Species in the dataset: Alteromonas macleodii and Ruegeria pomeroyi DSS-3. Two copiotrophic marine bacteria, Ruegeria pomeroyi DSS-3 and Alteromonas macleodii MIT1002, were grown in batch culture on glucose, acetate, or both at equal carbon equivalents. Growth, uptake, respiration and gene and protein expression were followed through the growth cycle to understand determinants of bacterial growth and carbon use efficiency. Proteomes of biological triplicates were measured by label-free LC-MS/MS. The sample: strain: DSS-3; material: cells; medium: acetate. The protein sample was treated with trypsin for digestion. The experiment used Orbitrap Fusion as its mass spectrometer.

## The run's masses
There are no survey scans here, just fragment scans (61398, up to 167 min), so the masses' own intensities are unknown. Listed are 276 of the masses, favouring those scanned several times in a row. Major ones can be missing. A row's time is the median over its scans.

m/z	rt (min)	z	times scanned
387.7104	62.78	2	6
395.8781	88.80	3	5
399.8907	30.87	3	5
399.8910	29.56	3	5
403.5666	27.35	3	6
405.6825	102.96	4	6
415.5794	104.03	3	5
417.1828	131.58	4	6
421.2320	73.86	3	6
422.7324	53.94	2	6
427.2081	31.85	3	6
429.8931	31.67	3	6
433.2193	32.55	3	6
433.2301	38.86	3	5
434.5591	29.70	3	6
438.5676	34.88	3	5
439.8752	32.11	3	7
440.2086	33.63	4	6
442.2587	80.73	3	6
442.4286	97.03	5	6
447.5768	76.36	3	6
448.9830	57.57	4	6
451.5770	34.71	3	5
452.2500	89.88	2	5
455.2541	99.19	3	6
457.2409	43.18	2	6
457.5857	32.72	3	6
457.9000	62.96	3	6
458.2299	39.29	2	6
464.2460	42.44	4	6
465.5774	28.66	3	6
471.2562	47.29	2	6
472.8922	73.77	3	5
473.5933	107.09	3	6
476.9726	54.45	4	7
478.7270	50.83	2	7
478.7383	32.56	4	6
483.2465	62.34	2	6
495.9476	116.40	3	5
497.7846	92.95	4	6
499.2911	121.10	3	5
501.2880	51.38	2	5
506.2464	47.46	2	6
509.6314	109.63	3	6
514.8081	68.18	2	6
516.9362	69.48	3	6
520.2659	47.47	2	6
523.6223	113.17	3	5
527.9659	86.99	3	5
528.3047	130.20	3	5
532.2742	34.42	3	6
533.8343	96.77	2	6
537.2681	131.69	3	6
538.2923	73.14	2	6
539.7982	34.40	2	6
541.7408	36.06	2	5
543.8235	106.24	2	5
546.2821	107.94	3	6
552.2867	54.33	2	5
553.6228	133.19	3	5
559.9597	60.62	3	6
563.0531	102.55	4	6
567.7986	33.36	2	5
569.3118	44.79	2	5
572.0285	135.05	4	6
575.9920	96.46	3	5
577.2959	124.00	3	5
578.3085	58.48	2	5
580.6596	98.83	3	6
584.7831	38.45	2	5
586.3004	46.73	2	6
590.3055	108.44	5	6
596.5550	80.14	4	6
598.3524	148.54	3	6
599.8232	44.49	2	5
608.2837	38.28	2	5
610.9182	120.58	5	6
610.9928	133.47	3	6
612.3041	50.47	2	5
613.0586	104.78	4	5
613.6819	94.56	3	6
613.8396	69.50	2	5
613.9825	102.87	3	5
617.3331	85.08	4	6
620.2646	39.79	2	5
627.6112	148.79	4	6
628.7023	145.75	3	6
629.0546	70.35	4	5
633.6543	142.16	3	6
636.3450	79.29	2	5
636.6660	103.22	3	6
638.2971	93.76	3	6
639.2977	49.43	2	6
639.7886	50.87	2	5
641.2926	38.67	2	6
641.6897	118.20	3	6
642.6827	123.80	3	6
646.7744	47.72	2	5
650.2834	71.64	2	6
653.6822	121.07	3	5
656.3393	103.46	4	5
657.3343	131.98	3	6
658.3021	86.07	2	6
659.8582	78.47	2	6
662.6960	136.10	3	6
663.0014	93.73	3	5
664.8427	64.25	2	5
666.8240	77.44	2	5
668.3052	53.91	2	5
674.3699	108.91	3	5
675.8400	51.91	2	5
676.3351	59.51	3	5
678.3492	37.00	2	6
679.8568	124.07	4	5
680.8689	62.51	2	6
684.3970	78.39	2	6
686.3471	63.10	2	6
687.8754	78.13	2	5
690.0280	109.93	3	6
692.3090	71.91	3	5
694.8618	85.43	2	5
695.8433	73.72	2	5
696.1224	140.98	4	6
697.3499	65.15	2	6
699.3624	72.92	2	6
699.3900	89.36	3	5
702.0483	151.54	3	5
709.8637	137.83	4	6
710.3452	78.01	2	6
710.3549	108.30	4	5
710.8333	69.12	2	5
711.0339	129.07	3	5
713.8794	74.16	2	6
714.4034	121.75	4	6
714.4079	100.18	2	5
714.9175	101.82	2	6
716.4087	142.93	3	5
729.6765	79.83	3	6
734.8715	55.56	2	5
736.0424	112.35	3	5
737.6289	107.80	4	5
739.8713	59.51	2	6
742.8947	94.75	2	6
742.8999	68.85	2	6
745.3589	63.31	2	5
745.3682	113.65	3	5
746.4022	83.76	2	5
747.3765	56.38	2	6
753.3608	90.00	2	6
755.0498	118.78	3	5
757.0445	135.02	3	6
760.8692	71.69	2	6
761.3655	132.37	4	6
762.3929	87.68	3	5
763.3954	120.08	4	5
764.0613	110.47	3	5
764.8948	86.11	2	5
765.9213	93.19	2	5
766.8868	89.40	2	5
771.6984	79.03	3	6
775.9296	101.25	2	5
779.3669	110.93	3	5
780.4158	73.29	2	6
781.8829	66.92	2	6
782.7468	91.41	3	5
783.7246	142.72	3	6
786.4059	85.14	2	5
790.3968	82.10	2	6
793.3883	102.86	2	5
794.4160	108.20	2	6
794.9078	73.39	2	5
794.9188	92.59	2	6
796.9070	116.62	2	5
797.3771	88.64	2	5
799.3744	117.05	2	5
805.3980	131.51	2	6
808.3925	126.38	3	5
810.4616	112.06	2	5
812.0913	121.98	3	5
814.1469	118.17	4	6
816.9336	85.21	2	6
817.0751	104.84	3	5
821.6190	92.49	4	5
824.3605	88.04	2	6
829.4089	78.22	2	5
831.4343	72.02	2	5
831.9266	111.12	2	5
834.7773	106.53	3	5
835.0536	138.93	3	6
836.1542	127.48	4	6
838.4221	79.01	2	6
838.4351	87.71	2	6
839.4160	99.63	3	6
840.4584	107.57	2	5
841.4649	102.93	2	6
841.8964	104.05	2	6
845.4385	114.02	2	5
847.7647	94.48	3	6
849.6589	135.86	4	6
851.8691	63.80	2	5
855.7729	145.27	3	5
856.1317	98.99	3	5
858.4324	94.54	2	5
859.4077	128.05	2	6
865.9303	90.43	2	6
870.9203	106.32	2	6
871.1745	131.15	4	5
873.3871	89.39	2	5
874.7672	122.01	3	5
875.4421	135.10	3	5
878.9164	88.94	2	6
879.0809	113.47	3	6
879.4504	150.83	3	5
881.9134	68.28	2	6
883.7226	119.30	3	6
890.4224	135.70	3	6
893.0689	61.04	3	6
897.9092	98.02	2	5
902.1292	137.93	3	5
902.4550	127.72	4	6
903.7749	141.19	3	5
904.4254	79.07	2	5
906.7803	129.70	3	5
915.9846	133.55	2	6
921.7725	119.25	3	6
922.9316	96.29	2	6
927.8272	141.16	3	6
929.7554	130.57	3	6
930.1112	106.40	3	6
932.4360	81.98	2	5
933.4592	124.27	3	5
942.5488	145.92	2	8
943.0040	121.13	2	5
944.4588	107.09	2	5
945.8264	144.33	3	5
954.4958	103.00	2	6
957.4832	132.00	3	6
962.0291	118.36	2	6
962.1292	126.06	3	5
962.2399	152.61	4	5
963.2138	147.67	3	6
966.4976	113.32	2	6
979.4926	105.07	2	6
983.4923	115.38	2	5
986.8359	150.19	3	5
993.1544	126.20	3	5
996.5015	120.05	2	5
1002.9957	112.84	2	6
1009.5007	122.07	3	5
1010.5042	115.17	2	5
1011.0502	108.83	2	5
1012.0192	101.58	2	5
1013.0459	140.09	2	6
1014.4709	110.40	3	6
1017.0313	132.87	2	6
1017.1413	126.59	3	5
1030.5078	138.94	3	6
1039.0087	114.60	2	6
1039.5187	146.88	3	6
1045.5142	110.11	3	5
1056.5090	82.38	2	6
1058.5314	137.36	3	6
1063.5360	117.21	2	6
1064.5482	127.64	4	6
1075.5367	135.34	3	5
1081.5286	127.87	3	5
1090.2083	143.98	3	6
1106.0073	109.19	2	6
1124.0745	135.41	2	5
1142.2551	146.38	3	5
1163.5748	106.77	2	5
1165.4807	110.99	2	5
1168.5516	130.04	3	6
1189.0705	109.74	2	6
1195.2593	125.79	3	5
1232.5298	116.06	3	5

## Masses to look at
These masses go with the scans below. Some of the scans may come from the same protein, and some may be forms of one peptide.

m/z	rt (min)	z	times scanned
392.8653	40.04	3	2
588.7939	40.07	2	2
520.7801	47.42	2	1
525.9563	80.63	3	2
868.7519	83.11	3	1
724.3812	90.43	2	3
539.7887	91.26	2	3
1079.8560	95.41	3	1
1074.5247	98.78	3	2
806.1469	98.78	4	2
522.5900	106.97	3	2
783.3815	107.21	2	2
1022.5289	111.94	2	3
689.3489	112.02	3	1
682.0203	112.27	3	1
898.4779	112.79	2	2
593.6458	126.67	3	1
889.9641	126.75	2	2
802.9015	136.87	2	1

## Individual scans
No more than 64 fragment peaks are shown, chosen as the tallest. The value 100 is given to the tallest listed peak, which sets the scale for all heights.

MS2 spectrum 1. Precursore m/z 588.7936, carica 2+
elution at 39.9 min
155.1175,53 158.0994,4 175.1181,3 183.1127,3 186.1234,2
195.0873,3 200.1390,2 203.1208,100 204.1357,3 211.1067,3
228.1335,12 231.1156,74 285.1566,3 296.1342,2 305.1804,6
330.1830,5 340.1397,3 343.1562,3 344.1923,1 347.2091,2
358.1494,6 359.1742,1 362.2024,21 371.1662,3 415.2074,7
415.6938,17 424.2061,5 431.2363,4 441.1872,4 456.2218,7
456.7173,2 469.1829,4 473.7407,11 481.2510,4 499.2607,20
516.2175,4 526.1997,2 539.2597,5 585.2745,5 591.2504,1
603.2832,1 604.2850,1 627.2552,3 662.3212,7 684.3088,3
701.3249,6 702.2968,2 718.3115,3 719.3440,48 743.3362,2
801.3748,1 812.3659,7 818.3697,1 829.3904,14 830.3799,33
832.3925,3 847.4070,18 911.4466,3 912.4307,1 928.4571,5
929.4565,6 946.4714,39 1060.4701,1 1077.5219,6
Best hit: VMVQGYHGTGK
Certainty: 99%
Peak identities: [(186.12, "y2-H2O"), (195.09, "internal HG"), (200.14, "internal VQ-CO"), (203.12, "a2"), (204.14, "y2"), (228.13, "internal VQ"), (231.12, "b2"), (285.16, "internal VQG"), (296.13, "internal HGT"), (305.18, "y3"), (330.18, "b3"), (344.19, "y4-H2O"), (358.15, "internal GYH"), (359.17, "internal MVQ"), (362.20, "y4"), (415.69, "y8-NH3++"), (424.21, "y8++"), (473.74, "y9++"), (481.25, "y5-H2O"), (499.26, "y5"), (539.26, "y10++"), (662.32, "y6"), (719.34, "y7"), (829.39, "y8-H2O"), (830.38, "y8-NH3"), (847.41, "y8"), (928.46, "y9-H2O"), (929.46, "y9-NH3"), (946.47, "y9"), (1077.52, "y10")]

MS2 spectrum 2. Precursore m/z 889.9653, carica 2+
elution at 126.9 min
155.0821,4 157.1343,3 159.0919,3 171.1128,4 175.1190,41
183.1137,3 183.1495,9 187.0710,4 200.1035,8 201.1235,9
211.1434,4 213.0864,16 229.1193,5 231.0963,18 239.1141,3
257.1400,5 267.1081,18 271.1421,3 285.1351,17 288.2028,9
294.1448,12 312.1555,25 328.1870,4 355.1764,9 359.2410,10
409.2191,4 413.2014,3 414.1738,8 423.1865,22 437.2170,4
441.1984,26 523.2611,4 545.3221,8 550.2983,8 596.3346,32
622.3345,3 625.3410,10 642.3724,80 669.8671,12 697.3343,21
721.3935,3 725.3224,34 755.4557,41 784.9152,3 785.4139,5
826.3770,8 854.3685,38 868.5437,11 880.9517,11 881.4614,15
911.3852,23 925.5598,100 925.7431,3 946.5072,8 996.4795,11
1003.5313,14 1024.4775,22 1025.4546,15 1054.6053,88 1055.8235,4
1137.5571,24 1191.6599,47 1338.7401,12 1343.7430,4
Best hit: (pyro)-QVTEFHEGILPWALR
Certainty: 99%
Peak identities: [(159.09, "imm W"), (171.11, "internal GI"), (175.12, "y1"), (183.11, "a2"), (183.15, "internal LP-CO"), (187.07, "internal EG"), (201.12, "internal VT"), (211.14, "internal LP"), (213.09, "internal TE-H2O"), (231.10, "internal TE"), (239.11, "internal HE-CO"), (257.14, "internal FH-CO"), (267.11, "internal HE"), (285.14, "internal FH"), (288.20, "y2"), (294.14, "b3-H2O"), (312.16, "b3"), (355.18, "internal PWA"), (359.24, "y3"), (413.20, "a4"), (423.19, "b4-H2O"), (437.22, "internal HEGI"), (441.20, "b4"), (545.32, "y4"), (596.33, "y10++"), (625.34, "y5-NH3"), (642.37, "y5"), (669.87, "y11++"), (697.33, "a6"), (725.32, "b6"), (755.46, "y6"), (784.92, "y13++"), (785.41, "y13++ M+1"), (826.38, "a7"), (854.37, "b7"), (868.54, "y7"), (880.95, "precursor-H2O++"), (881.46, "precursor-H2O++ M+1"), (911.39, "b8"), (925.56, "y8"), (996.48, "a9"), (1024.48, "b9"), (1054.61, "y9"), (1137.56, "b10"), (1191.66, "y10"), (1338.74, "y11")]

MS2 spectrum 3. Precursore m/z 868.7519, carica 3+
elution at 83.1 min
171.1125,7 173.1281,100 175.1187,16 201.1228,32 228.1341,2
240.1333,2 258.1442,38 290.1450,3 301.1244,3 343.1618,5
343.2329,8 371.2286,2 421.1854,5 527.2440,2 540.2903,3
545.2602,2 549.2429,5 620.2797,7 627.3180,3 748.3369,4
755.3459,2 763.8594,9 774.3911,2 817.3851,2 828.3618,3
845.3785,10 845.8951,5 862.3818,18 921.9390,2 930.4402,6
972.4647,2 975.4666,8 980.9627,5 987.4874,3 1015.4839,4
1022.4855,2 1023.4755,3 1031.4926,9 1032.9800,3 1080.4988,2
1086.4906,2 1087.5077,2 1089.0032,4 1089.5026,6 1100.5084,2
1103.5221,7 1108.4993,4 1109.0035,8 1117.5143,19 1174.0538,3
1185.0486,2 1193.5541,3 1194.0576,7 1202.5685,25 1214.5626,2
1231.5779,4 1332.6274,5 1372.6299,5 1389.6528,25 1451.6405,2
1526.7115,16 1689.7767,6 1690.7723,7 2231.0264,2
Best hit: TVGLGDTTGLYHGTQQINQAQMDR
Certainty: 99%
Peak identities: [(171.11, "internal GL"), (173.13, "a2"), (175.12, "y1"), (201.12, "b2"), (228.13, "internal IN"), (240.13, "b3-H2O"), (258.14, "b3"), (290.15, "y2"), (343.16, "internal GLGD"), (343.23, "a4"), (371.23, "b4"), (421.19, "y3"), (549.24, "y4"), (620.28, "y5"), (748.34, "y6"), (755.35, "y13-NH3++"), (763.86, "y13++"), (862.38, "y7"), (930.44, "y16++"), (975.47, "y8"), (980.96, "y17++"), (1022.49, "y18-H2O++"), (1031.49, "y18++"), (1080.50, "y19-NH3++"), (1086.49, "y9-NH3"), (1089.00, "y19++"), (1089.50, "y19++ M+1"), (1103.52, "y9"), (1108.50, "y20-H2O++"), (1109.00, "y20-NH3++"), (1117.51, "y20++"), (1174.05, "y21++"), (1193.55, "y22-H2O++"), (1194.06, "y22-NH3++"), (1202.57, "y22++"), (1214.56, "y10-NH3"), (1231.58, "y10"), (1332.63, "y11"), (1372.63, "y12-NH3"), (1389.65, "y12"), (1526.71, "y13"), (1689.78, "y14"), (1690.77, "y14 M+1")]

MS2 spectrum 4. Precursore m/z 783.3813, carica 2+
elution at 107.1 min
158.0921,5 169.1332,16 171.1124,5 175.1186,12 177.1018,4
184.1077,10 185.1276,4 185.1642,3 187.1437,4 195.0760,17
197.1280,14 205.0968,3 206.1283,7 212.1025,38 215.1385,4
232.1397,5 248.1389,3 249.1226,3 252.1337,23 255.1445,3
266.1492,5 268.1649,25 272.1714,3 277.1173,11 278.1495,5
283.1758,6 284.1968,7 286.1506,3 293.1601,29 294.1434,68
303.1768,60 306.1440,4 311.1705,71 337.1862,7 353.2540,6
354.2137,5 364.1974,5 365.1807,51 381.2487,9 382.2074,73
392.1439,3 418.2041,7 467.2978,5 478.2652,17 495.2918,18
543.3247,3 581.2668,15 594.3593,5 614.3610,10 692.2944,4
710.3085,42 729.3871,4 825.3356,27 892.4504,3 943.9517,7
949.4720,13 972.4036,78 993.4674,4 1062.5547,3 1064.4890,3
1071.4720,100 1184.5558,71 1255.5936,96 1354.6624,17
Best hit: NPVAIVFDEYDAGR
Certainty: 99%
Peak identities: [(158.09, "y1-NH3"), (169.13, "internal PV-CO"), (171.11, "internal VA"), (175.12, "y1"), (184.11, "a2"), (185.13, "internal AI"), (195.08, "b2-NH3"), (197.13, "internal PV"), (212.10, "b2"), (232.14, "y2"), (268.16, "internal PVA"), (283.18, "a3"), (284.20, "internal VAI"), (286.15, "y3-NH3"), (293.16, "b3-H2O"), (294.14, "b3-NH3"), (303.18, "y3"), (311.17, "b3"), (354.21, "a4"), (364.20, "b4-H2O"), (365.18, "b4-NH3"), (381.25, "internal PVAI"), (382.21, "b4"), (392.14, "internal FDE"), (418.20, "y4"), (467.30, "a5"), (478.27, "b5-NH3"), (495.29, "b5"), (581.27, "y5"), (594.36, "b6"), (692.29, "y6-H2O"), (710.31, "y6"), (825.34, "y7"), (972.40, "y8"), (1071.47, "y9"), (1184.56, "y10"), (1255.59, "y11"), (1354.66, "y12")]

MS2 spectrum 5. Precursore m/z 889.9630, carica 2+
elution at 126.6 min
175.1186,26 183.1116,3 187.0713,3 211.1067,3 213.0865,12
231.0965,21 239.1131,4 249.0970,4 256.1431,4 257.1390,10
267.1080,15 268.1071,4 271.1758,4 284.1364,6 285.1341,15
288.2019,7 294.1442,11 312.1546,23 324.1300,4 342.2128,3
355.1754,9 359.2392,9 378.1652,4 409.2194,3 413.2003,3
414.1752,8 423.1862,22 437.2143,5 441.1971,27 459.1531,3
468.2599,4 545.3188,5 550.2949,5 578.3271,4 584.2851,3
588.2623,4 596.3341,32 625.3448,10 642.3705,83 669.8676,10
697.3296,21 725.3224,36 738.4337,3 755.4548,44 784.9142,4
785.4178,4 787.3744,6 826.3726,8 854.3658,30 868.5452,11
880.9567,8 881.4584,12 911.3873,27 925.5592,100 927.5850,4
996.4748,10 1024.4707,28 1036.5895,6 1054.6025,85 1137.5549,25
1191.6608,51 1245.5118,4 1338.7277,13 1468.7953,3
The same precursor as scan 2 and at about the same time. Recurring here: that scan's y7, y8, y9, y10, y10++, y11, y11++ and y13++.
Best hit: (pyro)-QVTEFHEGILPWALR
Certainty: 99%
Peak identities: [(175.12, "y1"), (183.11, "a2"), (187.07, "internal EG"), (211.11, "b2"), (213.09, "internal TE-H2O"), (231.10, "internal TE"), (239.11, "internal HE-CO"), (249.10, "internal HE-H2O"), (256.14, "internal PW-CO"), (257.14, "internal FH-CO"), (267.11, "internal HE"), (271.18, "y2-NH3"), (284.14, "internal PW"), (285.13, "internal FH"), (288.20, "y2"), (294.14, "b3-H2O"), (312.15, "b3"), (324.13, "internal HEG"), (342.21, "y3-NH3"), (355.18, "internal PWA"), (359.24, "y3"), (378.17, "internal TEF"), (413.20, "a4"), (414.18, "internal EFH"), (423.19, "b4-H2O"), (437.21, "internal HEGI"), (441.20, "b4"), (468.26, "internal LPWA"), (545.32, "y4"), (588.26, "b5"), (596.33, "y10++"), (625.34, "y5-NH3"), (642.37, "y5"), (669.87, "y11++"), (697.33, "a6"), (725.32, "b6"), (738.43, "y6-NH3"), (755.45, "y6"), (784.91, "y13++"), (785.42, "y13++ M+1"), (826.37, "a7"), (854.37, "b7"), (868.55, "y7"), (880.96, "precursor-H2O++"), (881.46, "precursor-H2O++ M+1"), (911.39, "b8"), (925.56, "y8"), (996.47, "a9"), (1024.47, "b9"), (1036.59, "y9-H2O"), (1054.60, "y9"), (1137.55, "b10"), (1191.66, "y10"), (1338.73, "y11")]

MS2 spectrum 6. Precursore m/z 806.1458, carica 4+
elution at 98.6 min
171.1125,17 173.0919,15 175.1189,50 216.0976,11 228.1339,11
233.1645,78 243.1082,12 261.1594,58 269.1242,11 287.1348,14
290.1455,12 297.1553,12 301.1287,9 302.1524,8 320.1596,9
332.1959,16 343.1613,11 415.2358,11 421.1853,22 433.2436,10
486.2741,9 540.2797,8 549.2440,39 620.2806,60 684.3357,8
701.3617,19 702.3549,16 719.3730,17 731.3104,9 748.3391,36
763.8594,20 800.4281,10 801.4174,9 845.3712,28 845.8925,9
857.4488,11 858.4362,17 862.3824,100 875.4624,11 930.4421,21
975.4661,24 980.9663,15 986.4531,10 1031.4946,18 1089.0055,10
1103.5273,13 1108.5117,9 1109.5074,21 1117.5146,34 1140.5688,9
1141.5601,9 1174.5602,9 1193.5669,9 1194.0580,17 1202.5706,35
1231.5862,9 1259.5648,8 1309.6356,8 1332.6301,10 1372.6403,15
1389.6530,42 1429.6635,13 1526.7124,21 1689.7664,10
Relative to scan 3, the neutral mass is about 617.32 Da heavier. Shared peaks include scan 3's y13++, y14, y16++, y17++, y18++, y19++, y20++ and y22++. Shifted by that mass: that scan's b3 to 875.46 (b9 here).
Best hit: LFATANTVGLGDTTGLYHGTQQINQAQMDR
Certainty: 99%
Peak identities: [(171.11, "internal GL"), (173.09, "internal AT"), (175.12, "y1"), (216.10, "internal NT"), (228.13, "internal IN"), (233.16, "a2"), (243.11, "internal NQ"), (261.16, "b2"), (269.12, "internal TAN-H2O"), (287.13, "internal TAN"), (290.15, "y2"), (301.13, "internal YH"), (320.16, "internal FAT"), (332.20, "b3"), (343.16, "internal GLGD"), (415.24, "b4-H2O"), (421.19, "y3"), (433.24, "b4"), (486.27, "b5-H2O"), (549.24, "y4"), (620.28, "y5"), (701.36, "b7-H2O"), (719.37, "b7"), (731.31, "y6-NH3"), (748.34, "y6"), (763.86, "y13++"), (800.43, "b8-H2O"), (801.42, "b8-NH3"), (857.45, "b9-H2O"), (858.44, "b9-NH3"), (862.38, "y7"), (875.46, "b9"), (930.44, "y16++"), (975.47, "y8"), (980.97, "y17++"), (1031.49, "y18++"), (1089.01, "y19++"), (1103.53, "y9"), (1108.51, "y20-H2O++"), (1117.51, "y20++"), (1193.57, "y22-H2O++"), (1194.06, "y22-NH3++"), (1202.57, "y22++"), (1231.59, "y10"), (1332.63, "y11"), (1389.65, "y12"), (1526.71, "y13"), (1689.77, "y14")]

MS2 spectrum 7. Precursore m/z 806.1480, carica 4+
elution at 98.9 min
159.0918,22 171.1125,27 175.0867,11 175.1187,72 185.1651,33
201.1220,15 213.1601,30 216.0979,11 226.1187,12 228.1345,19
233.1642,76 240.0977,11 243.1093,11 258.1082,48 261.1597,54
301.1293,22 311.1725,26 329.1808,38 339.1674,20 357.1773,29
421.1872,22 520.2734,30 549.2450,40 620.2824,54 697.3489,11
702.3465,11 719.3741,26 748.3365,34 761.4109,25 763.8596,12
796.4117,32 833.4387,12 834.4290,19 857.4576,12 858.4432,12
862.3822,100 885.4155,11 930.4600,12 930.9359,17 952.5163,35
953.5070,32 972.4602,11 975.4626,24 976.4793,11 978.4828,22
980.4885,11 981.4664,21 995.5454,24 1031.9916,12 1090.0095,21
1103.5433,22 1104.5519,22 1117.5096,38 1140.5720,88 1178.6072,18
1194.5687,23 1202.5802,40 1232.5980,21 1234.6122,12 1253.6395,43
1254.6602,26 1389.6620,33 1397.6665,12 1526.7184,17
The same precursor as scan 6 and at about the same time. Recurring here: scan 6's y8, y9, y12, y13, y13++, y16++, y20++ and y22++.
Best hit: LFATANTVGLGDTTGLYHGTQQINQAQMDR
Certainty: 99%
Peak identities: [(171.11, "internal GL"), (175.12, "y1"), (201.12, "internal TV"), (216.10, "internal NT"), (228.13, "internal IN"), (233.16, "a2"), (243.11, "internal NQ"), (261.16, "b2"), (301.13, "internal YH"), (421.19, "y3"), (549.25, "y4"), (620.28, "y5"), (702.35, "b7-NH3"), (719.37, "b7"), (748.34, "y6"), (763.86, "y13++"), (857.46, "b9-H2O"), (858.44, "b9-NH3"), (862.38, "y7"), (930.46, "y16++"), (972.46, "y17-NH3++"), (975.46, "y8"), (1103.54, "y9"), (1104.55, "y9 M+1"), (1117.51, "y20++"), (1202.58, "y22++"), (1389.66, "y12"), (1526.72, "y13")]

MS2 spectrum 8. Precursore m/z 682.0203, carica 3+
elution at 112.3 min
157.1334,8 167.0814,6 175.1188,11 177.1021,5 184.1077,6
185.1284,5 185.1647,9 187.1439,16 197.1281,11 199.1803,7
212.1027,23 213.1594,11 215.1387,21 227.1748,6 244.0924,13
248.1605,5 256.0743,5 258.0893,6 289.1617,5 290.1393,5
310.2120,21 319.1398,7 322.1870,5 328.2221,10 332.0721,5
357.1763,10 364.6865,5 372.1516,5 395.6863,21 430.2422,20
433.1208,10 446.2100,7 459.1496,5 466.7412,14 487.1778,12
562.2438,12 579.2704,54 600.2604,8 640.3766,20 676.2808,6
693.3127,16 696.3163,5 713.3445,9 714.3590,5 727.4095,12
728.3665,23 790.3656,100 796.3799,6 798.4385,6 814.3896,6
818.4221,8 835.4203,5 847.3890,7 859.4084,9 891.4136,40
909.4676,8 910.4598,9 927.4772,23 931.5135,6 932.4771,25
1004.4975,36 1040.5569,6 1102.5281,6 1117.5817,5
Best hit: LTLLDQNEIITPNPC(cam)FR
Certainty: 99%
Peak identities: [(175.12, "y1"), (184.11, "internal PN-CO"), (187.14, "a2"), (197.13, "b2-H2O"), (199.18, "internal LL-CO"), (212.10, "internal PN"), (215.14, "b2"), (227.17, "internal LL"), (244.09, "internal DQ"), (258.09, "internal PC(cam)"), (290.14, "y4++"), (310.21, "b3-H2O"), (322.19, "y2"), (328.22, "b3"), (357.18, "internal LDQ"), (372.15, "internal QNE"), (395.69, "y6++"), (446.21, "y7++"), (487.18, "internal DQNE"), (562.24, "y4-NH3"), (579.27, "y4"), (676.28, "y5-NH3"), (693.31, "y5"), (790.37, "y6"), (798.44, "b7"), (891.41, "y7"), (909.47, "b8-H2O"), (927.48, "b8"), (1004.50, "y8"), (1040.56, "b9"), (1117.58, "y9")]

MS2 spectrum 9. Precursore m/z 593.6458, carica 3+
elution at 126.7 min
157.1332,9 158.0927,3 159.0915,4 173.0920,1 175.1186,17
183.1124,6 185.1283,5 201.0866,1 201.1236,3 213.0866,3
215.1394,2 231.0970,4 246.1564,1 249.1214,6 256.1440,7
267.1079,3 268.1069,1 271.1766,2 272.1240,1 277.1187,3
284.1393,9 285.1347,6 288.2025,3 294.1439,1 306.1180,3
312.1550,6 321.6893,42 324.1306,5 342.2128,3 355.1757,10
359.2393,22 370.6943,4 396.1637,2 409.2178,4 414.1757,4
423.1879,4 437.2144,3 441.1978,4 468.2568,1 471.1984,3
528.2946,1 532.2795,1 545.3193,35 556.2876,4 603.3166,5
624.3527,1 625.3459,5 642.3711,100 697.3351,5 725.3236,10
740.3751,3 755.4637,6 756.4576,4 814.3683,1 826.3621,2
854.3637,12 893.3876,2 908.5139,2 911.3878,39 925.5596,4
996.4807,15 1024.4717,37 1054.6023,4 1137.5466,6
Same neutral mass as scan 2, in a different charge state and at about the same time. Shared peaks include scan 2's b10, y1, y2, y3, y4, y5, y8 and y9.
Best hit: (pyro)-QVTEFHEGILPWALR
Certainty: 99%
Peak identities: [(157.13, "internal AL-CO"), (158.09, "y1-NH3"), (159.09, "imm W"), (175.12, "y1"), (183.11, "a2"), (185.13, "internal AL"), (201.12, "internal VT"), (213.09, "internal TE-H2O"), (231.10, "internal TE"), (249.12, "internal EF-CO"), (256.14, "internal PW-CO"), (267.11, "internal HE"), (271.18, "y2-NH3"), (277.12, "internal EF"), (284.14, "internal PW"), (285.13, "internal FH"), (288.20, "y2"), (294.14, "b3-H2O"), (306.12, "internal HEG-H2O"), (312.16, "b3"), (321.69, "y5++"), (324.13, "internal HEG"), (342.21, "y3-NH3"), (355.18, "internal PWA"), (359.24, "y3"), (396.16, "internal EFH-H2O"), (414.18, "internal EFH"), (423.19, "b4-H2O"), (437.21, "internal HEGI"), (441.20, "b4"), (468.26, "internal LPWA"), (471.20, "internal FHEG"), (528.29, "y4-NH3"), (545.32, "y4"), (625.35, "y5-NH3"), (642.37, "y5"), (725.32, "b6"), (854.36, "b7"), (911.39, "b8"), (925.56, "y8"), (996.48, "a9"), (1024.47, "b9"), (1054.60, "y9"), (1137.55, "b10")]

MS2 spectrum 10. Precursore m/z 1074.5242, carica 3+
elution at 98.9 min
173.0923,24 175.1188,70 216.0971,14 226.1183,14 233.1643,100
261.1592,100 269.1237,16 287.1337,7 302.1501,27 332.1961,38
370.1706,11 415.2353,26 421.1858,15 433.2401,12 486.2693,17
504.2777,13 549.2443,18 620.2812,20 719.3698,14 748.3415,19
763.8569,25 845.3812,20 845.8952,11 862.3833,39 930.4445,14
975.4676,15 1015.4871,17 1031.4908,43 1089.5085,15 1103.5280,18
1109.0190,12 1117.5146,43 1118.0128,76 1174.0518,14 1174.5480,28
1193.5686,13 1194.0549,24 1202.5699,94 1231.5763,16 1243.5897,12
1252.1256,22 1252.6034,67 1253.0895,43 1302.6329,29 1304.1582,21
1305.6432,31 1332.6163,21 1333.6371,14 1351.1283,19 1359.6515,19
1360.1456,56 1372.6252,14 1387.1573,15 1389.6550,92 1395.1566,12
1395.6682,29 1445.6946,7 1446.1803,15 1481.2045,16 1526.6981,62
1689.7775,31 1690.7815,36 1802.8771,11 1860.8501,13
The same neutral mass as scan 6, at another charge and at about the same time. The peaks in common include scan 6's y12, y13, y13++, y14, y16++, y18++, y20++ and y22++.
Best hit: LFATANTVGLGDTTGLYHGTQQINQAQMDR
Certainty: 99%
Peak identities: [(173.09, "internal AT"), (175.12, "y1"), (216.10, "internal NT"), (233.16, "a2"), (261.16, "b2"), (269.12, "internal TAN-H2O"), (287.13, "internal TAN"), (332.20, "b3"), (415.24, "b4-H2O"), (421.19, "y3"), (433.24, "b4"), (486.27, "b5-H2O"), (504.28, "b5"), (549.24, "y4"), (620.28, "y5"), (719.37, "b7"), (748.34, "y6"), (763.86, "y13++"), (845.38, "y14++"), (862.38, "y7"), (930.44, "y16++"), (975.47, "y8"), (1031.49, "y18++"), (1103.53, "y9"), (1117.51, "y20++"), (1118.01, "y20++ M+1"), (1174.05, "y21++"), (1174.55, "y21++ M+1"), (1193.57, "y22-H2O++"), (1194.05, "y22-NH3++"), (1202.57, "y22++"), (1231.58, "y10"), (1243.59, "y23-NH3++"), (1302.63, "y24++"), (1332.62, "y11"), (1351.13, "y25-NH3++"), (1359.65, "y25++"), (1360.15, "y25++ M+1"), (1372.63, "y12-NH3"), (1389.66, "y12"), (1395.16, "y26++"), (1395.67, "y26++ M+1"), (1445.69, "y27++"), (1481.20, "y28++"), (1526.70, "y13"), (1689.78, "y14"), (1690.78, "y14 M+1"), (1802.88, "y15")]

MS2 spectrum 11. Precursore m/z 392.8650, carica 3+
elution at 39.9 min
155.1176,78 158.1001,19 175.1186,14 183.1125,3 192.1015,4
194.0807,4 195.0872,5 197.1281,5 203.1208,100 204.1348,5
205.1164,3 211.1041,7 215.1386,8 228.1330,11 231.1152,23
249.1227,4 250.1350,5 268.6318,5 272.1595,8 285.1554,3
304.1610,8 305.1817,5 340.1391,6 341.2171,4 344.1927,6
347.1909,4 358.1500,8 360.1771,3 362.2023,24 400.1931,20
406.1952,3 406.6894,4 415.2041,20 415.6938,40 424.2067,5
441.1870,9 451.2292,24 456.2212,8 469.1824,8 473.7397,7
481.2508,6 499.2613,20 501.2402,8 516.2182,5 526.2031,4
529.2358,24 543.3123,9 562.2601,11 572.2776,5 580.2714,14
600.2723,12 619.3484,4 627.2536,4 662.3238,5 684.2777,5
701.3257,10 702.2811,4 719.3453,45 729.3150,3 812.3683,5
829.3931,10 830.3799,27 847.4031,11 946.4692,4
The same neutral mass as scan 1, in a different charge state and at about the same time. Recurring here: scan 1's y4, y5, y6, y7, y8, y8++, y9 and y9++.
Best hit: VMVQGYHGTGK
Certainty: 99%
Peak identities: [(195.09, "internal HG"), (203.12, "a2"), (204.13, "y2"), (228.13, "internal VQ"), (231.12, "b2"), (250.14, "y5++"), (285.16, "internal VQG"), (305.18, "y3"), (344.19, "y4-H2O"), (358.15, "internal GYH"), (360.18, "y7++"), (362.20, "y4"), (415.20, "y8-H2O++"), (415.69, "y8-NH3++"), (424.21, "y8++"), (473.74, "y9++"), (481.25, "y5-H2O"), (499.26, "y5"), (662.32, "y6"), (719.35, "y7"), (829.39, "y8-H2O"), (830.38, "y8-NH3"), (847.40, "y8"), (946.47, "y9")]
Looks chimeric with: ARGDEAEFER, charge 3, m/z 393.85; its peaks: y1 175.12, y2 304.16, b4 400.19, y3 451.23, b5 529.24, y4 580.27, b6 600.27, b7 729.32

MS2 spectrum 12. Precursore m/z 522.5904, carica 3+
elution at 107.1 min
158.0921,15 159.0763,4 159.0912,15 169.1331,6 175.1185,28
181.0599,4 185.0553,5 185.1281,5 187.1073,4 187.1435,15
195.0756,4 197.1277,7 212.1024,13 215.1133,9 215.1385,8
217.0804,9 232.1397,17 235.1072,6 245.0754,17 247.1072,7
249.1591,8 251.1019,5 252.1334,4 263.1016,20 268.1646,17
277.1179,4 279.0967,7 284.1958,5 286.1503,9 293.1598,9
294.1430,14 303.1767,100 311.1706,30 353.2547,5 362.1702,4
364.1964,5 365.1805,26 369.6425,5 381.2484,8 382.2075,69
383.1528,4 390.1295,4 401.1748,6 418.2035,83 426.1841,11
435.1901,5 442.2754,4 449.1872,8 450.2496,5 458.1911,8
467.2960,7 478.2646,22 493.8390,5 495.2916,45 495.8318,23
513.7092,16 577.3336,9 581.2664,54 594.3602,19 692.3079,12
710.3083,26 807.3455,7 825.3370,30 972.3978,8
Same neutral mass as scan 4, in a different charge state and at about the same time. The peaks in common include scan 4's y1, y2, y3, y4, y5, y6, y7 and y8.
Best hit: NPVAIVFDEYDAGR
Certainty: 99%
Peak identities: [(158.09, "y1-NH3"), (169.13, "internal PV-CO"), (175.12, "y1"), (185.13, "internal AI"), (195.08, "b2-NH3"), (197.13, "internal PV"), (212.10, "b2"), (215.11, "y2-NH3"), (217.08, "internal DE-CO"), (232.14, "y2"), (235.11, "internal FD-CO"), (245.08, "internal DE"), (251.10, "internal YD-CO"), (263.10, "internal FD"), (268.16, "internal PVA"), (279.10, "internal YD"), (284.20, "internal VAI"), (286.15, "y3-NH3"), (293.16, "b3-H2O"), (294.14, "b3-NH3"), (303.18, "y3"), (311.17, "b3"), (362.17, "internal VFD"), (364.20, "b4-H2O"), (365.18, "b4-NH3"), (381.25, "internal PVAI"), (382.21, "b4"), (401.17, "y4-NH3"), (418.20, "y4"), (467.30, "a5"), (478.26, "b5-NH3"), (495.29, "b5"), (577.33, "b6-NH3"), (581.27, "y5"), (594.36, "b6"), (710.31, "y6"), (825.34, "y7"), (972.40, "y8")]

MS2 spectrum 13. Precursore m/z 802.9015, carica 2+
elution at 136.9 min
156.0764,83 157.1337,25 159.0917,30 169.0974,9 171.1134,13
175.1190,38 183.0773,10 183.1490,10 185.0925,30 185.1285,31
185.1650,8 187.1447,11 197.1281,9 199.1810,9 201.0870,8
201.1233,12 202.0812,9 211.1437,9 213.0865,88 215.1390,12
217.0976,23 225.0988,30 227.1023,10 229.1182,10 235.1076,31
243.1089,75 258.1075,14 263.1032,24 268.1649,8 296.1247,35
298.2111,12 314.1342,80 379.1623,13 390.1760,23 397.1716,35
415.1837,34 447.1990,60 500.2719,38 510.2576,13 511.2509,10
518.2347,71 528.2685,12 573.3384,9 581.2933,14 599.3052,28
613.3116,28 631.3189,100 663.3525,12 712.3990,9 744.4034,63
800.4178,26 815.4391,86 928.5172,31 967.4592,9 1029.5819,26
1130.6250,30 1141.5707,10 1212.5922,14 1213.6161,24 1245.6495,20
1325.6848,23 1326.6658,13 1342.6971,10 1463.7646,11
Best hit: FDPDTTLAILAGFSH
Certainty: 99%
Peak identities: [(156.08, "y1"), (157.13, "internal LA-CO"), (185.09, "internal DP-CO"), (185.13, "internal LA"), (187.14, "internal TL-CO"), (197.13, "internal TL-H2O"), (213.09, "internal DP"), (215.14, "internal TL"), (225.10, "y2-H2O"), (235.11, "a2"), (243.11, "y2"), (263.10, "b2"), (296.12, "internal PDT-H2O"), (298.21, "internal LAI"), (314.13, "internal PDT"), (390.18, "y3"), (415.18, "internal PDTT"), (447.20, "y4"), (518.23, "y5"), (528.27, "internal PDTTL"), (599.31, "internal PDTTLA"), (613.31, "y6-H2O"), (631.32, "y6"), (744.40, "y7"), (815.44, "y8"), (928.52, "y9"), (1029.58, "y10"), (1130.63, "y11"), (1245.65, "y12"), (1342.70, "y13")]

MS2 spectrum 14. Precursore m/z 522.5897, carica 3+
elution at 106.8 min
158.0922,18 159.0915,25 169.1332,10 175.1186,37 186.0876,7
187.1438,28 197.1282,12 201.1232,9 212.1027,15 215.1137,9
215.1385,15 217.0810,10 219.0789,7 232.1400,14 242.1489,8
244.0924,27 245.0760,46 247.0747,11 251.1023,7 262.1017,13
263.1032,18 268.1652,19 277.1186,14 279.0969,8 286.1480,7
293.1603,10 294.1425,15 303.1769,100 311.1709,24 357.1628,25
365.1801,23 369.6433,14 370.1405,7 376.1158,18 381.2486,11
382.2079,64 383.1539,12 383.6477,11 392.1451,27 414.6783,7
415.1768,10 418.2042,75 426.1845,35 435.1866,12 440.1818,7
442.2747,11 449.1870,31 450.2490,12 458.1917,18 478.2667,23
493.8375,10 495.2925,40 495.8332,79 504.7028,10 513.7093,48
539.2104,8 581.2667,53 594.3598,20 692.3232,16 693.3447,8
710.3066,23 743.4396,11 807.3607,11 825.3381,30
Same neutral mass as scan 4, at another charge and at about the same time. Shared peaks include scan 4's b6, y1, y2, y3, y4, y5, y6 and y7.
Best hit: NPVAIVFDEYDAGR
Certainty: 99%
Peak identities: [(158.09, "y1-NH3"), (169.13, "internal PV-CO"), (175.12, "y1"), (197.13, "internal PV"), (212.10, "b2"), (215.11, "y2-NH3"), (217.08, "internal DE-CO"), (232.14, "y2"), (244.09, "internal DAG"), (245.08, "internal DE"), (251.10, "internal YD-CO"), (263.10, "internal FD"), (268.17, "internal PVA"), (279.10, "internal YD"), (286.15, "y3-NH3"), (293.16, "b3-H2O"), (294.14, "b3-NH3"), (303.18, "y3"), (311.17, "b3"), (365.18, "b4-NH3"), (381.25, "internal PVAI"), (382.21, "b4"), (392.15, "internal FDE"), (418.20, "y4"), (478.27, "b5-NH3"), (495.29, "b5"), (581.27, "y5"), (594.36, "b6"), (710.31, "y6"), (825.34, "y7")]

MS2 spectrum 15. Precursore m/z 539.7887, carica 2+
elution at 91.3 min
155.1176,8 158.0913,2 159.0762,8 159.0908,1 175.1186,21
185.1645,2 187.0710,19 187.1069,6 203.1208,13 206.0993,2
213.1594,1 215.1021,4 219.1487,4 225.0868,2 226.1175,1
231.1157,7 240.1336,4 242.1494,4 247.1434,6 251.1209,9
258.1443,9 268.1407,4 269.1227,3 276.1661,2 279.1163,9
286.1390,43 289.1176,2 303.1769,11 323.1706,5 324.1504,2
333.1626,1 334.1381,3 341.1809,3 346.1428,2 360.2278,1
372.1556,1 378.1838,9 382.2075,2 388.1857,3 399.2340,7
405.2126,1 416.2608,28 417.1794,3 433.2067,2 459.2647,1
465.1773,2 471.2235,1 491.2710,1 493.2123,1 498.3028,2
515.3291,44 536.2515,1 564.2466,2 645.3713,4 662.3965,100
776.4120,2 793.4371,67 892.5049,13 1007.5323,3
Best hit: ADVMFVIQR
Certainty: 99%
Peak identities: [(158.09, "y1-NH3"), (159.08, "a2"), (175.12, "y1"), (185.16, "internal VI-CO"), (187.07, "b2"), (187.11, "internal DV-CO"), (203.12, "internal VM-CO"), (213.16, "internal VI"), (215.10, "internal DV"), (219.15, "internal FV-CO"), (231.12, "internal VM"), (242.15, "internal IQ"), (247.14, "internal FV"), (251.12, "internal MF-CO"), (258.14, "a3"), (279.12, "internal MF"), (286.14, "b3"), (303.18, "y2"), (346.14, "internal DVM"), (360.23, "internal FVI"), (378.18, "internal VMF"), (399.23, "y3-NH3"), (416.26, "y3"), (417.18, "b4"), (491.27, "internal MFVI"), (493.21, "internal DVMF"), (498.30, "y4-NH3"), (515.33, "y4"), (536.25, "a5"), (564.25, "b5"), (645.37, "y5-NH3"), (662.40, "y5"), (793.44, "y6"), (892.50, "y7"), (1007.53, "y8")]

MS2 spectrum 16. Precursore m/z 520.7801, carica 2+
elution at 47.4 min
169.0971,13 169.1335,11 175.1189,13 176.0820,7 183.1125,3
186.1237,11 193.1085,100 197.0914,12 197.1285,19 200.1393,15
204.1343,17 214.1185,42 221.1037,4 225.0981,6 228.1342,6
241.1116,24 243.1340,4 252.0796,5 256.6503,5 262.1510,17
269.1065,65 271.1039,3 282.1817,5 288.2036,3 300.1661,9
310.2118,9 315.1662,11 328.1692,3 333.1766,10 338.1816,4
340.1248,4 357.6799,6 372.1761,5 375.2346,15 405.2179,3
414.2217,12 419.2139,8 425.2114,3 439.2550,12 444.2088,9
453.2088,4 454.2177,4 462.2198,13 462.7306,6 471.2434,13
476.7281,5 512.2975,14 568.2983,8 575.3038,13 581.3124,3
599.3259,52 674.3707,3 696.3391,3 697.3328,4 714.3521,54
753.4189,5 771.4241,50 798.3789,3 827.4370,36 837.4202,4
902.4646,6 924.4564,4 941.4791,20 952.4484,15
Best hit: VNLDSHISR
Certainty: 90%
Peak identities: [(175.12, "y1"), (186.12, "a2"), (197.09, "b2-NH3"), (200.14, "internal NL-CO"), (214.12, "b2"), (225.10, "internal SH"), (228.13, "internal NL"), (256.65, "y4++"), (262.15, "y2"), (300.17, "y5++"), (338.18, "internal SHI"), (340.12, "internal DSH"), (357.68, "y6++"), (375.23, "y3"), (405.22, "y7-H2O++"), (414.22, "y7++"), (425.21, "internal SHIS"), (453.21, "internal LDSH"), (462.73, "y8-NH3++"), (471.24, "y8++"), (512.30, "y4"), (581.31, "y5-H2O"), (599.33, "y5"), (696.34, "y6-H2O"), (697.33, "y6-NH3"), (714.35, "y6"), (827.44, "y7"), (924.46, "y8-NH3"), (941.48, "y8")]
Looks chimeric with: HMPVIEEGK, charge 2, m/z 520.26; its peaks: y2 204.13, b2 269.11, y3 333.18, y4 462.22, y5 575.30, y6 674.37, y7 771.42, y8 902.46

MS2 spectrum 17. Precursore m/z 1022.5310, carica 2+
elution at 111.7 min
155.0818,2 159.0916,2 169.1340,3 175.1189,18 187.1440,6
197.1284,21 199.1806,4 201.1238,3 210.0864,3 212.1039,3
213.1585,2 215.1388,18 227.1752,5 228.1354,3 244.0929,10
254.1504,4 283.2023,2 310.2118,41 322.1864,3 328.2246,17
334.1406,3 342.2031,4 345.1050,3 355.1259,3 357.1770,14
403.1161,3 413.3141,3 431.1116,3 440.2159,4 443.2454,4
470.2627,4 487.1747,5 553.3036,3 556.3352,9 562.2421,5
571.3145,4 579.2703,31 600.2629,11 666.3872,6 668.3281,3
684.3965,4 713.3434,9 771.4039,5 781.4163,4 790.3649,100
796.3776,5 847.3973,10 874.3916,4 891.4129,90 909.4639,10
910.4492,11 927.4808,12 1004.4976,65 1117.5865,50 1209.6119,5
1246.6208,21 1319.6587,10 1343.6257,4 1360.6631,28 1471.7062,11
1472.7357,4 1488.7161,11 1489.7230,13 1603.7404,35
Same neutral mass as scan 8, in a different charge state. Shared peaks include that scan's b8, y1, y2, y4, y6, y7, y8 and y9.
Best hit: LTLLDQNEIITPNPC(cam)FR
Certainty: 99%
Peak identities: [(175.12, "y1"), (187.14, "a2"), (197.13, "b2-H2O"), (199.18, "internal LL-CO"), (212.10, "internal PN"), (215.14, "b2"), (227.18, "internal LL"), (244.09, "internal DQ"), (310.21, "b3-H2O"), (322.19, "y2"), (328.22, "b3"), (342.20, "internal LLD"), (357.18, "internal LDQ"), (470.26, "internal LLDQ"), (487.17, "internal DQNE"), (556.34, "b5"), (562.24, "y4-NH3"), (579.27, "y4"), (666.39, "b6-H2O"), (684.40, "b6"), (781.42, "b7-NH3"), (790.36, "y6"), (874.39, "y7-NH3"), (891.41, "y7"), (909.46, "b8-H2O"), (910.45, "b8-NH3"), (927.48, "b8"), (1004.50, "y8"), (1117.59, "y9"), (1246.62, "y10"), (1343.63, "y11-NH3"), (1360.66, "y11"), (1471.71, "y12-NH3"), (1488.72, "y12"), (1489.72, "y12 M+1"), (1603.74, "y13")]

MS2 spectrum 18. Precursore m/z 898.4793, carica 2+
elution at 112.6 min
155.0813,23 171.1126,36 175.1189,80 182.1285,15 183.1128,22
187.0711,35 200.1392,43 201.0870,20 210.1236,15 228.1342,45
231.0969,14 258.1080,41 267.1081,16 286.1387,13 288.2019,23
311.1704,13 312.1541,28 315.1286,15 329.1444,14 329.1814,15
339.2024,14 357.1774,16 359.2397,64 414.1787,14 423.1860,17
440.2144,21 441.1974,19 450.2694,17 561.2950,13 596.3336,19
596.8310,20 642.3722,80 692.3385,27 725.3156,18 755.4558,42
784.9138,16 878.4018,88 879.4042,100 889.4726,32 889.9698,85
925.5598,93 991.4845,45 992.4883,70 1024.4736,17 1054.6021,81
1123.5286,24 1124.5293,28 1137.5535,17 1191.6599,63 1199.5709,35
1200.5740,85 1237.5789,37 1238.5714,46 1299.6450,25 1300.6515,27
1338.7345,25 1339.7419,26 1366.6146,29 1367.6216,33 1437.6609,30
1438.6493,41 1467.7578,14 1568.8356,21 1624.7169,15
Compared with scan 2, this peptide measures about 17.03 Da heavier. Recurring here: that scan's y5, y6, y8, y9, y10, y10++, y11 and y13++. Shifted by that mass: scan 2's b3 to 329.18.
Best hit: QVTEFHEGILPWALR
Certainty: 99%
Peak identities: [(175.12, "y1"), (187.07, "internal EG"), (200.14, "a2"), (210.12, "b2-H2O"), (228.13, "b2"), (231.10, "internal TE"), (267.11, "internal HE"), (288.20, "y2"), (311.17, "b3-H2O"), (312.15, "b3-NH3"), (329.18, "b3"), (359.24, "y3"), (414.18, "internal EFH"), (440.21, "b4-H2O"), (441.20, "b4-NH3"), (596.33, "y10++"), (596.83, "y10++ M+1"), (642.37, "y5"), (755.46, "y6"), (784.91, "y13++"), (889.47, "precursor-H2O++"), (889.97, "precursor-NH3++"), (925.56, "y8"), (1024.47, "b9-NH3"), (1054.60, "y9"), (1137.55, "b10-NH3"), (1191.66, "y10"), (1338.73, "y11"), (1339.74, "y11 M+1")]
Looks chimeric with: AVGEAENMLGEMSDAIR, charge 2, m/z 896.91; its peaks: b2 171.11, b4 357.18, y5 561.30, y6 692.34, y8 878.40, y9 991.48

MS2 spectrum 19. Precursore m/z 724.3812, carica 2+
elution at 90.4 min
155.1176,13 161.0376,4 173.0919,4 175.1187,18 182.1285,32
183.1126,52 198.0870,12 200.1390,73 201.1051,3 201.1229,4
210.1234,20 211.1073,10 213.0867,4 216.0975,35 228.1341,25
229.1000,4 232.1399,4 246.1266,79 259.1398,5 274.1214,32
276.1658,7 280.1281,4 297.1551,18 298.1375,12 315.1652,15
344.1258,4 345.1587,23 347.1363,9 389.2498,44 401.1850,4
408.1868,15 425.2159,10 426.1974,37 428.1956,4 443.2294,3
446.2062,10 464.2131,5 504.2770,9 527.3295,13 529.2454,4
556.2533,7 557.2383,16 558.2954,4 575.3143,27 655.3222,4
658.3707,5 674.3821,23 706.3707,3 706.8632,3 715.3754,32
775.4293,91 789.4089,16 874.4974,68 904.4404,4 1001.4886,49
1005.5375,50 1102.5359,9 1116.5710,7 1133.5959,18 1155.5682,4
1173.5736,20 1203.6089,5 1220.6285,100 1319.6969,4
Best hit: QVSQMVTVADLTR
Certainty: 99%
Peak identities: [(175.12, "y1"), (183.11, "internal VT-H2O"), (198.09, "internal SQ-H2O"), (200.14, "a2"), (201.12, "internal VT"), (210.12, "b2-H2O"), (211.11, "b2-NH3"), (216.10, "internal SQ"), (228.13, "b2"), (259.14, "y2-NH3"), (276.17, "y2"), (297.16, "b3-H2O"), (298.14, "b3-NH3"), (315.17, "b3"), (347.14, "internal SQM"), (389.25, "y3"), (425.22, "b4-H2O"), (426.20, "b4-NH3"), (504.28, "y4"), (556.25, "b5-H2O"), (557.24, "b5-NH3"), (575.31, "y5"), (655.32, "b6-H2O"), (674.38, "y6"), (715.38, "precursor-H2O++"), (775.43, "y7"), (874.50, "y8"), (1005.54, "y9"), (1116.57, "y10-NH3"), (1133.60, "y10"), (1155.57, "b11-NH3"), (1203.61, "y11-NH3"), (1220.63, "y11"), (1319.70, "y12")]
Looks chimeric with: C(cam)IATPDMMPVVGR, charge 2, m/z 723.85; its peaks: y2 232.14, b2 274.12, b3 345.16, b4 446.21, y5 527.33, y6 658.37, y7 789.41, y8 904.44, y9 1001.49, y10 1102.54, y11 1173.57

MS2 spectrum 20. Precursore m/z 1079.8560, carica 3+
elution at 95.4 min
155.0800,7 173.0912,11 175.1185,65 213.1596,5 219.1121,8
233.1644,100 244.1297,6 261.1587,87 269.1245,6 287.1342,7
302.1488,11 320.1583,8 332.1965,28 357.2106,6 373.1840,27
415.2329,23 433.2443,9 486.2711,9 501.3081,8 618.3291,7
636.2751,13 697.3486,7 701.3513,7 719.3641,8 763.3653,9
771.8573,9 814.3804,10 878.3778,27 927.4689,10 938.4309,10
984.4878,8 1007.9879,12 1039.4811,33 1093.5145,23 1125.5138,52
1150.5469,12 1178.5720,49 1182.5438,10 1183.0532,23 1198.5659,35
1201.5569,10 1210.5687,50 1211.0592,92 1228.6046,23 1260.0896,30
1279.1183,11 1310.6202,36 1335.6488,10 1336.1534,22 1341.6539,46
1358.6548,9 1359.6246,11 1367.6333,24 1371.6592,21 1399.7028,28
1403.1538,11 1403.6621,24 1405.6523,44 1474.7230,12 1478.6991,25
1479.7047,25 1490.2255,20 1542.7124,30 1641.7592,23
Relative to scan 7, this peptide measures about 15.98 Da heavier. Shared peaks include that scan's b2, b7 and y1. Moved by the same mass, divided by the ion's charge: scan 7's y5 to 636.28, y7 to 878.38, y12 to 1405.65, y13 to 1542.71, y13++ to 771.86.
Best hit: LFATANTVGLGDTTGLYHGTQQINQAQM(ox)DR
Certainty: 99%
Peak identities: [(155.08, "internal AT-H2O"), (173.09, "internal AT"), (175.12, "y1"), (219.11, "internal FA"), (233.16, "a2"), (244.13, "internal ATA"), (261.16, "b2"), (269.12, "internal TAN-H2O"), (287.13, "internal TAN"), (302.15, "internal FAT-H2O"), (320.16, "internal FAT"), (332.20, "b3"), (373.18, "y3-CH4SO"), (415.23, "b4-H2O"), (433.24, "b4"), (486.27, "b5-H2O"), (618.33, "b6"), (636.28, "y5"), (701.35, "b7-H2O"), (719.36, "b7"), (771.86, "y13++"), (814.38, "y7-CH4SO"), (878.38, "y7"), (927.47, "y8-CH4SO"), (938.43, "y16++"), (1039.48, "y18++"), (1093.51, "y20-CH4SO++"), (1125.51, "y20++"), (1178.57, "y22-CH4SO++"), (1201.56, "y22-H2O++"), (1210.57, "y22++"), (1228.60, "b24-H2O++"), (1260.09, "y23++"), (1310.62, "y24++"), (1335.65, "y25-CH4SO++"), (1336.15, "y25-CH4SO++ M+1"), (1341.65, "y12-CH4SO"), (1358.65, "y25-H2O++"), (1367.63, "y25++"), (1403.15, "y26++"), (1403.66, "y26++ M+1"), (1405.65, "y12"), (1474.72, "b28++"), (1478.70, "y13-CH4SO"), (1479.70, "y13-CH4SO M+1"), (1542.71, "y13"), (1641.76, "y14-CH4SO")]

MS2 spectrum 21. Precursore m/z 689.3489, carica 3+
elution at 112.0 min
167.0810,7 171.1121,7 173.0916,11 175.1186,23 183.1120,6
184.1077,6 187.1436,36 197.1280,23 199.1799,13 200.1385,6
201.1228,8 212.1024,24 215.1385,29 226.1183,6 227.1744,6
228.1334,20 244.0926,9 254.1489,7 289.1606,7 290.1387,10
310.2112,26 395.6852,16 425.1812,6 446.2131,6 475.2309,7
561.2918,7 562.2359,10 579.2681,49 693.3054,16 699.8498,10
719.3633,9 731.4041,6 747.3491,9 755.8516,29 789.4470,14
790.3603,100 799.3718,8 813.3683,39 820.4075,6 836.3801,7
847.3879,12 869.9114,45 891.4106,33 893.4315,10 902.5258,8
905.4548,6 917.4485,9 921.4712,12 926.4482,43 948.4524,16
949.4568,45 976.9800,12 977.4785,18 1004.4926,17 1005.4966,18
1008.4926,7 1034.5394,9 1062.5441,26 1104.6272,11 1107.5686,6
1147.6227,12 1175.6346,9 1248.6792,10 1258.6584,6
Against scan 17, the neutral mass is about 21.98 Da heavier. Shared peaks include that scan's b2, y1, y4, y6, y7 and y8. Moved by the same mass: that scan's b8 to 949.46.
Best hit: LTLLDQNEIITPNPC(cam)FR and a sodium ion in place of a proton (+21.982 Da), position not fixed by the fragments
Certainty: 90%
Peak identities: [(175.12, "y1"), (184.11, "internal PN-CO"), (187.14, "a2"), (197.13, "b2-H2O"), (199.18, "internal LL-CO"), (212.10, "internal PN"), (215.14, "b2"), (227.17, "internal LL"), (244.09, "internal DQ"), (290.14, "y4++"), (310.21, "b3-H2O"), (395.69, "y6++"), (446.21, "y7++"), (562.24, "y4-NH3"), (579.27, "y4"), (693.31, "y5"), (747.35, "y12-NH3++"), (755.85, "y12++"), (790.36, "y6"), (813.37, "y13++"), (869.91, "y14++"), (891.41, "y7"), (917.45, "y15-H2O++"), (926.45, "y15++"), (949.46, "b8"), (976.98, "y16++"), (977.48, "y16++ M+1"), (1004.49, "y8"), (1005.50, "y8 M+1"), (1034.54, "a9"), (1062.54, "b9"), (1147.62, "a10"), (1175.63, "b10"), (1258.66, "b11-H2O")]

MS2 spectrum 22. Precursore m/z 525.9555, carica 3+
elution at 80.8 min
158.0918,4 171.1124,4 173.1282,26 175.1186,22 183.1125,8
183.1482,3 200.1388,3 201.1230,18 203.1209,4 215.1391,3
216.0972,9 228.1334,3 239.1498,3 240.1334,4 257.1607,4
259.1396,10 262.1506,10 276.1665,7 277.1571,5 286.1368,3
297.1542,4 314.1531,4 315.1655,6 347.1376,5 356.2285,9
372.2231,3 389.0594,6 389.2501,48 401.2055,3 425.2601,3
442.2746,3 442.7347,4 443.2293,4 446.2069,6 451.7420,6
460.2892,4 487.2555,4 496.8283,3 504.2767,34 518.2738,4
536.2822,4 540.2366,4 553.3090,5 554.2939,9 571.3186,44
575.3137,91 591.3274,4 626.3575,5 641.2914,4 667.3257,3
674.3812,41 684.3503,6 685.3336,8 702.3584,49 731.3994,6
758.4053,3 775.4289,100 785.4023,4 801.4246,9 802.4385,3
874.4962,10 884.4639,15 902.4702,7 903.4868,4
Relative to scan 19, the neutral mass is about 128.10 Da heavier. Recurring here: scan 19's y1, y2, y3, y4, y5, y6, y7 and y8. Moved by the same mass: that scan's b2 to 356.23 (b3 here).
Best hit: KQVSQMVTVADLTR
Certainty: 99%
Peak identities: [(158.09, "y1-NH3"), (171.11, "internal VA"), (173.13, "internal VT-CO"), (175.12, "y1"), (183.11, "internal VT-H2O"), (200.14, "internal QV-CO"), (201.12, "internal VT"), (215.14, "internal LT"), (216.10, "internal SQ"), (228.13, "internal QV"), (239.15, "b2-H2O"), (240.13, "b2-NH3"), (257.16, "b2"), (259.14, "y2-NH3"), (276.17, "y2"), (277.16, "b5-H2O++"), (286.14, "internal VAD"), (297.15, "internal QVS-H2O"), (315.17, "internal QVS"), (347.14, "internal SQM"), (356.23, "b3"), (372.22, "y3-NH3"), (389.25, "y3"), (401.21, "internal ADLT"), (442.73, "b8-H2O++"), (443.23, "b8-NH3++"), (446.21, "internal VSQM"), (451.74, "b8++"), (487.26, "y4-NH3"), (504.28, "y4"), (553.31, "b5-H2O"), (554.29, "b5-NH3"), (571.32, "b5"), (575.31, "y5"), (674.38, "y6"), (684.35, "b6-H2O"), (685.33, "b6-NH3"), (702.36, "b6"), (758.41, "y7-NH3"), (775.43, "y7"), (801.42, "b7"), (874.50, "y8"), (884.46, "b8-H2O"), (902.47, "b8")]

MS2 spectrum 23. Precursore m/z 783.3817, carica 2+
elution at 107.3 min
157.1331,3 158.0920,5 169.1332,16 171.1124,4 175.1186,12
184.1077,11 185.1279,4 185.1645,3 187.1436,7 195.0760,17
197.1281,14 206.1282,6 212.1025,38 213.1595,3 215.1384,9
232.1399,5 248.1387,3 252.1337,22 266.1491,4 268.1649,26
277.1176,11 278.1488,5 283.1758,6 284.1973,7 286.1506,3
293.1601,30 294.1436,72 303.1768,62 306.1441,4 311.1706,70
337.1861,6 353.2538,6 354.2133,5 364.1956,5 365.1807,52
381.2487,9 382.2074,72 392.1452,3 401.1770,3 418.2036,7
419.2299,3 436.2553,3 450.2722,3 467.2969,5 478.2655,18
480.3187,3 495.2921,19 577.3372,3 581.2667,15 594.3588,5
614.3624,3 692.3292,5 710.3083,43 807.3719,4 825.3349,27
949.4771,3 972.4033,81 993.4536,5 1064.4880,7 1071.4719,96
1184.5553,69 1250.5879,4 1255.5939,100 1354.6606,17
Same neutral mass as scan 12, at another charge and at about the same time. Shared peaks include scan 12's y1, y2, y3, y4, y5, y6, y7 and y8.
Best hit: NPVAIVFDEYDAGR
Certainty: 99%
Peak identities: [(157.13, "internal AI-CO"), (158.09, "y1-NH3"), (169.13, "internal PV-CO"), (171.11, "internal VA"), (175.12, "y1"), (184.11, "a2"), (185.13, "internal AI"), (185.16, "internal IV-CO"), (195.08, "b2-NH3"), (197.13, "internal PV"), (212.10, "b2"), (213.16, "internal IV"), (232.14, "y2"), (268.16, "internal PVA"), (283.18, "a3"), (284.20, "internal VAI"), (286.15, "y3-NH3"), (293.16, "b3-H2O"), (294.14, "b3-NH3"), (303.18, "y3"), (311.17, "b3"), (354.21, "a4"), (364.20, "b4-H2O"), (365.18, "b4-NH3"), (381.25, "internal PVAI"), (382.21, "b4"), (392.15, "internal FDE"), (401.18, "y4-NH3"), (418.20, "y4"), (467.30, "a5"), (478.27, "b5-NH3"), (480.32, "internal PVAIV"), (495.29, "b5"), (577.34, "b6-NH3"), (581.27, "y5"), (594.36, "b6"), (710.31, "y6"), (825.33, "y7"), (972.40, "y8"), (1071.47, "y9"), (1184.56, "y10"), (1255.59, "y11"), (1354.66, "y12")]

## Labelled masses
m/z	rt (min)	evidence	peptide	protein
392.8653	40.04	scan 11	VMVQGYHGTGK	Cobaltochelatase subunit CobS (Q5LPJ5)
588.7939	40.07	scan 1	VMVQGYHGTGK	Cobaltochelatase subunit CobS (Q5LPJ5)
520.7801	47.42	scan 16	VNLDSHISR	Cobaltochelatase subunit CobS (Q5LPJ5)
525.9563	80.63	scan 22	KQVSQMVTVADLTR	Cobaltochelatase subunit CobS (Q5LPJ5)
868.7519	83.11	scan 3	TVGLGDTTGLYHGTQQINQAQMDR	Cobaltochelatase subunit CobS (Q5LPJ5)
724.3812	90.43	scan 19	QVSQMVTVADLTR	Cobaltochelatase subunit CobS (Q5LPJ5)
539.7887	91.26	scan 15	ADVMFVIQR	Cobaltochelatase subunit CobS (Q5LPJ5)
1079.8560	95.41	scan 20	LFATANTVGLGDTTGLYHGTQQINQAQM(ox)DR	Cobaltochelatase subunit CobS (Q5LPJ5)
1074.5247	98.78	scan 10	LFATANTVGLGDTTGLYHGTQQINQAQMDR	Cobaltochelatase subunit CobS (Q5LPJ5)
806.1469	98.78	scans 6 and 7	LFATANTVGLGDTTGLYHGTQQINQAQMDR	Cobaltochelatase subunit CobS (Q5LPJ5)
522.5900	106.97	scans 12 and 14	NPVAIVFDEYDAGR	Cobaltochelatase subunit CobS (Q5LPJ5)
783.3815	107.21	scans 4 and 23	NPVAIVFDEYDAGR	Cobaltochelatase subunit CobS (Q5LPJ5)
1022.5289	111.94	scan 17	LTLLDQNEIITPNPC(cam)FR	Cobaltochelatase subunit CobS (Q5LPJ5)
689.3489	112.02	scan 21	LTLLDQNEIITPNPC(cam)FR and a sodium ion in place of a proton (+21.982 Da), position not fixed by the fragments	Cobaltochelatase subunit CobS (Q5LPJ5)
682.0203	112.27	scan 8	LTLLDQNEIITPNPC(cam)FR	Cobaltochelatase subunit CobS (Q5LPJ5)
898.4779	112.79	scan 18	QVTEFHEGILPWALR	Cobaltochelatase subunit CobS (Q5LPJ5)
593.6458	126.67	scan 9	(pyro)-QVTEFHEGILPWALR	Cobaltochelatase subunit CobS (Q5LPJ5)
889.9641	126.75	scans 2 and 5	(pyro)-QVTEFHEGILPWALR	Cobaltochelatase subunit CobS (Q5LPJ5)
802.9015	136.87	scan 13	FDPDTTLAILAGFSH	Cobaltochelatase subunit CobS (Q5LPJ5)

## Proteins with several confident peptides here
- Scans 1, 2, 3, 4, 5, 6, 7, 8, 9, 10, 11, 12, 13, 14, 15, 16, 17, 18, 19, 20, 21, 22 and 23: 11 peptides of Cobaltochelatase subunit CobS (SPO2853, Q5LPJ5). These scans cover residues 49-63, 67-77, 95-103, 119-156, 164-210 and 243-256 of its 328 residues.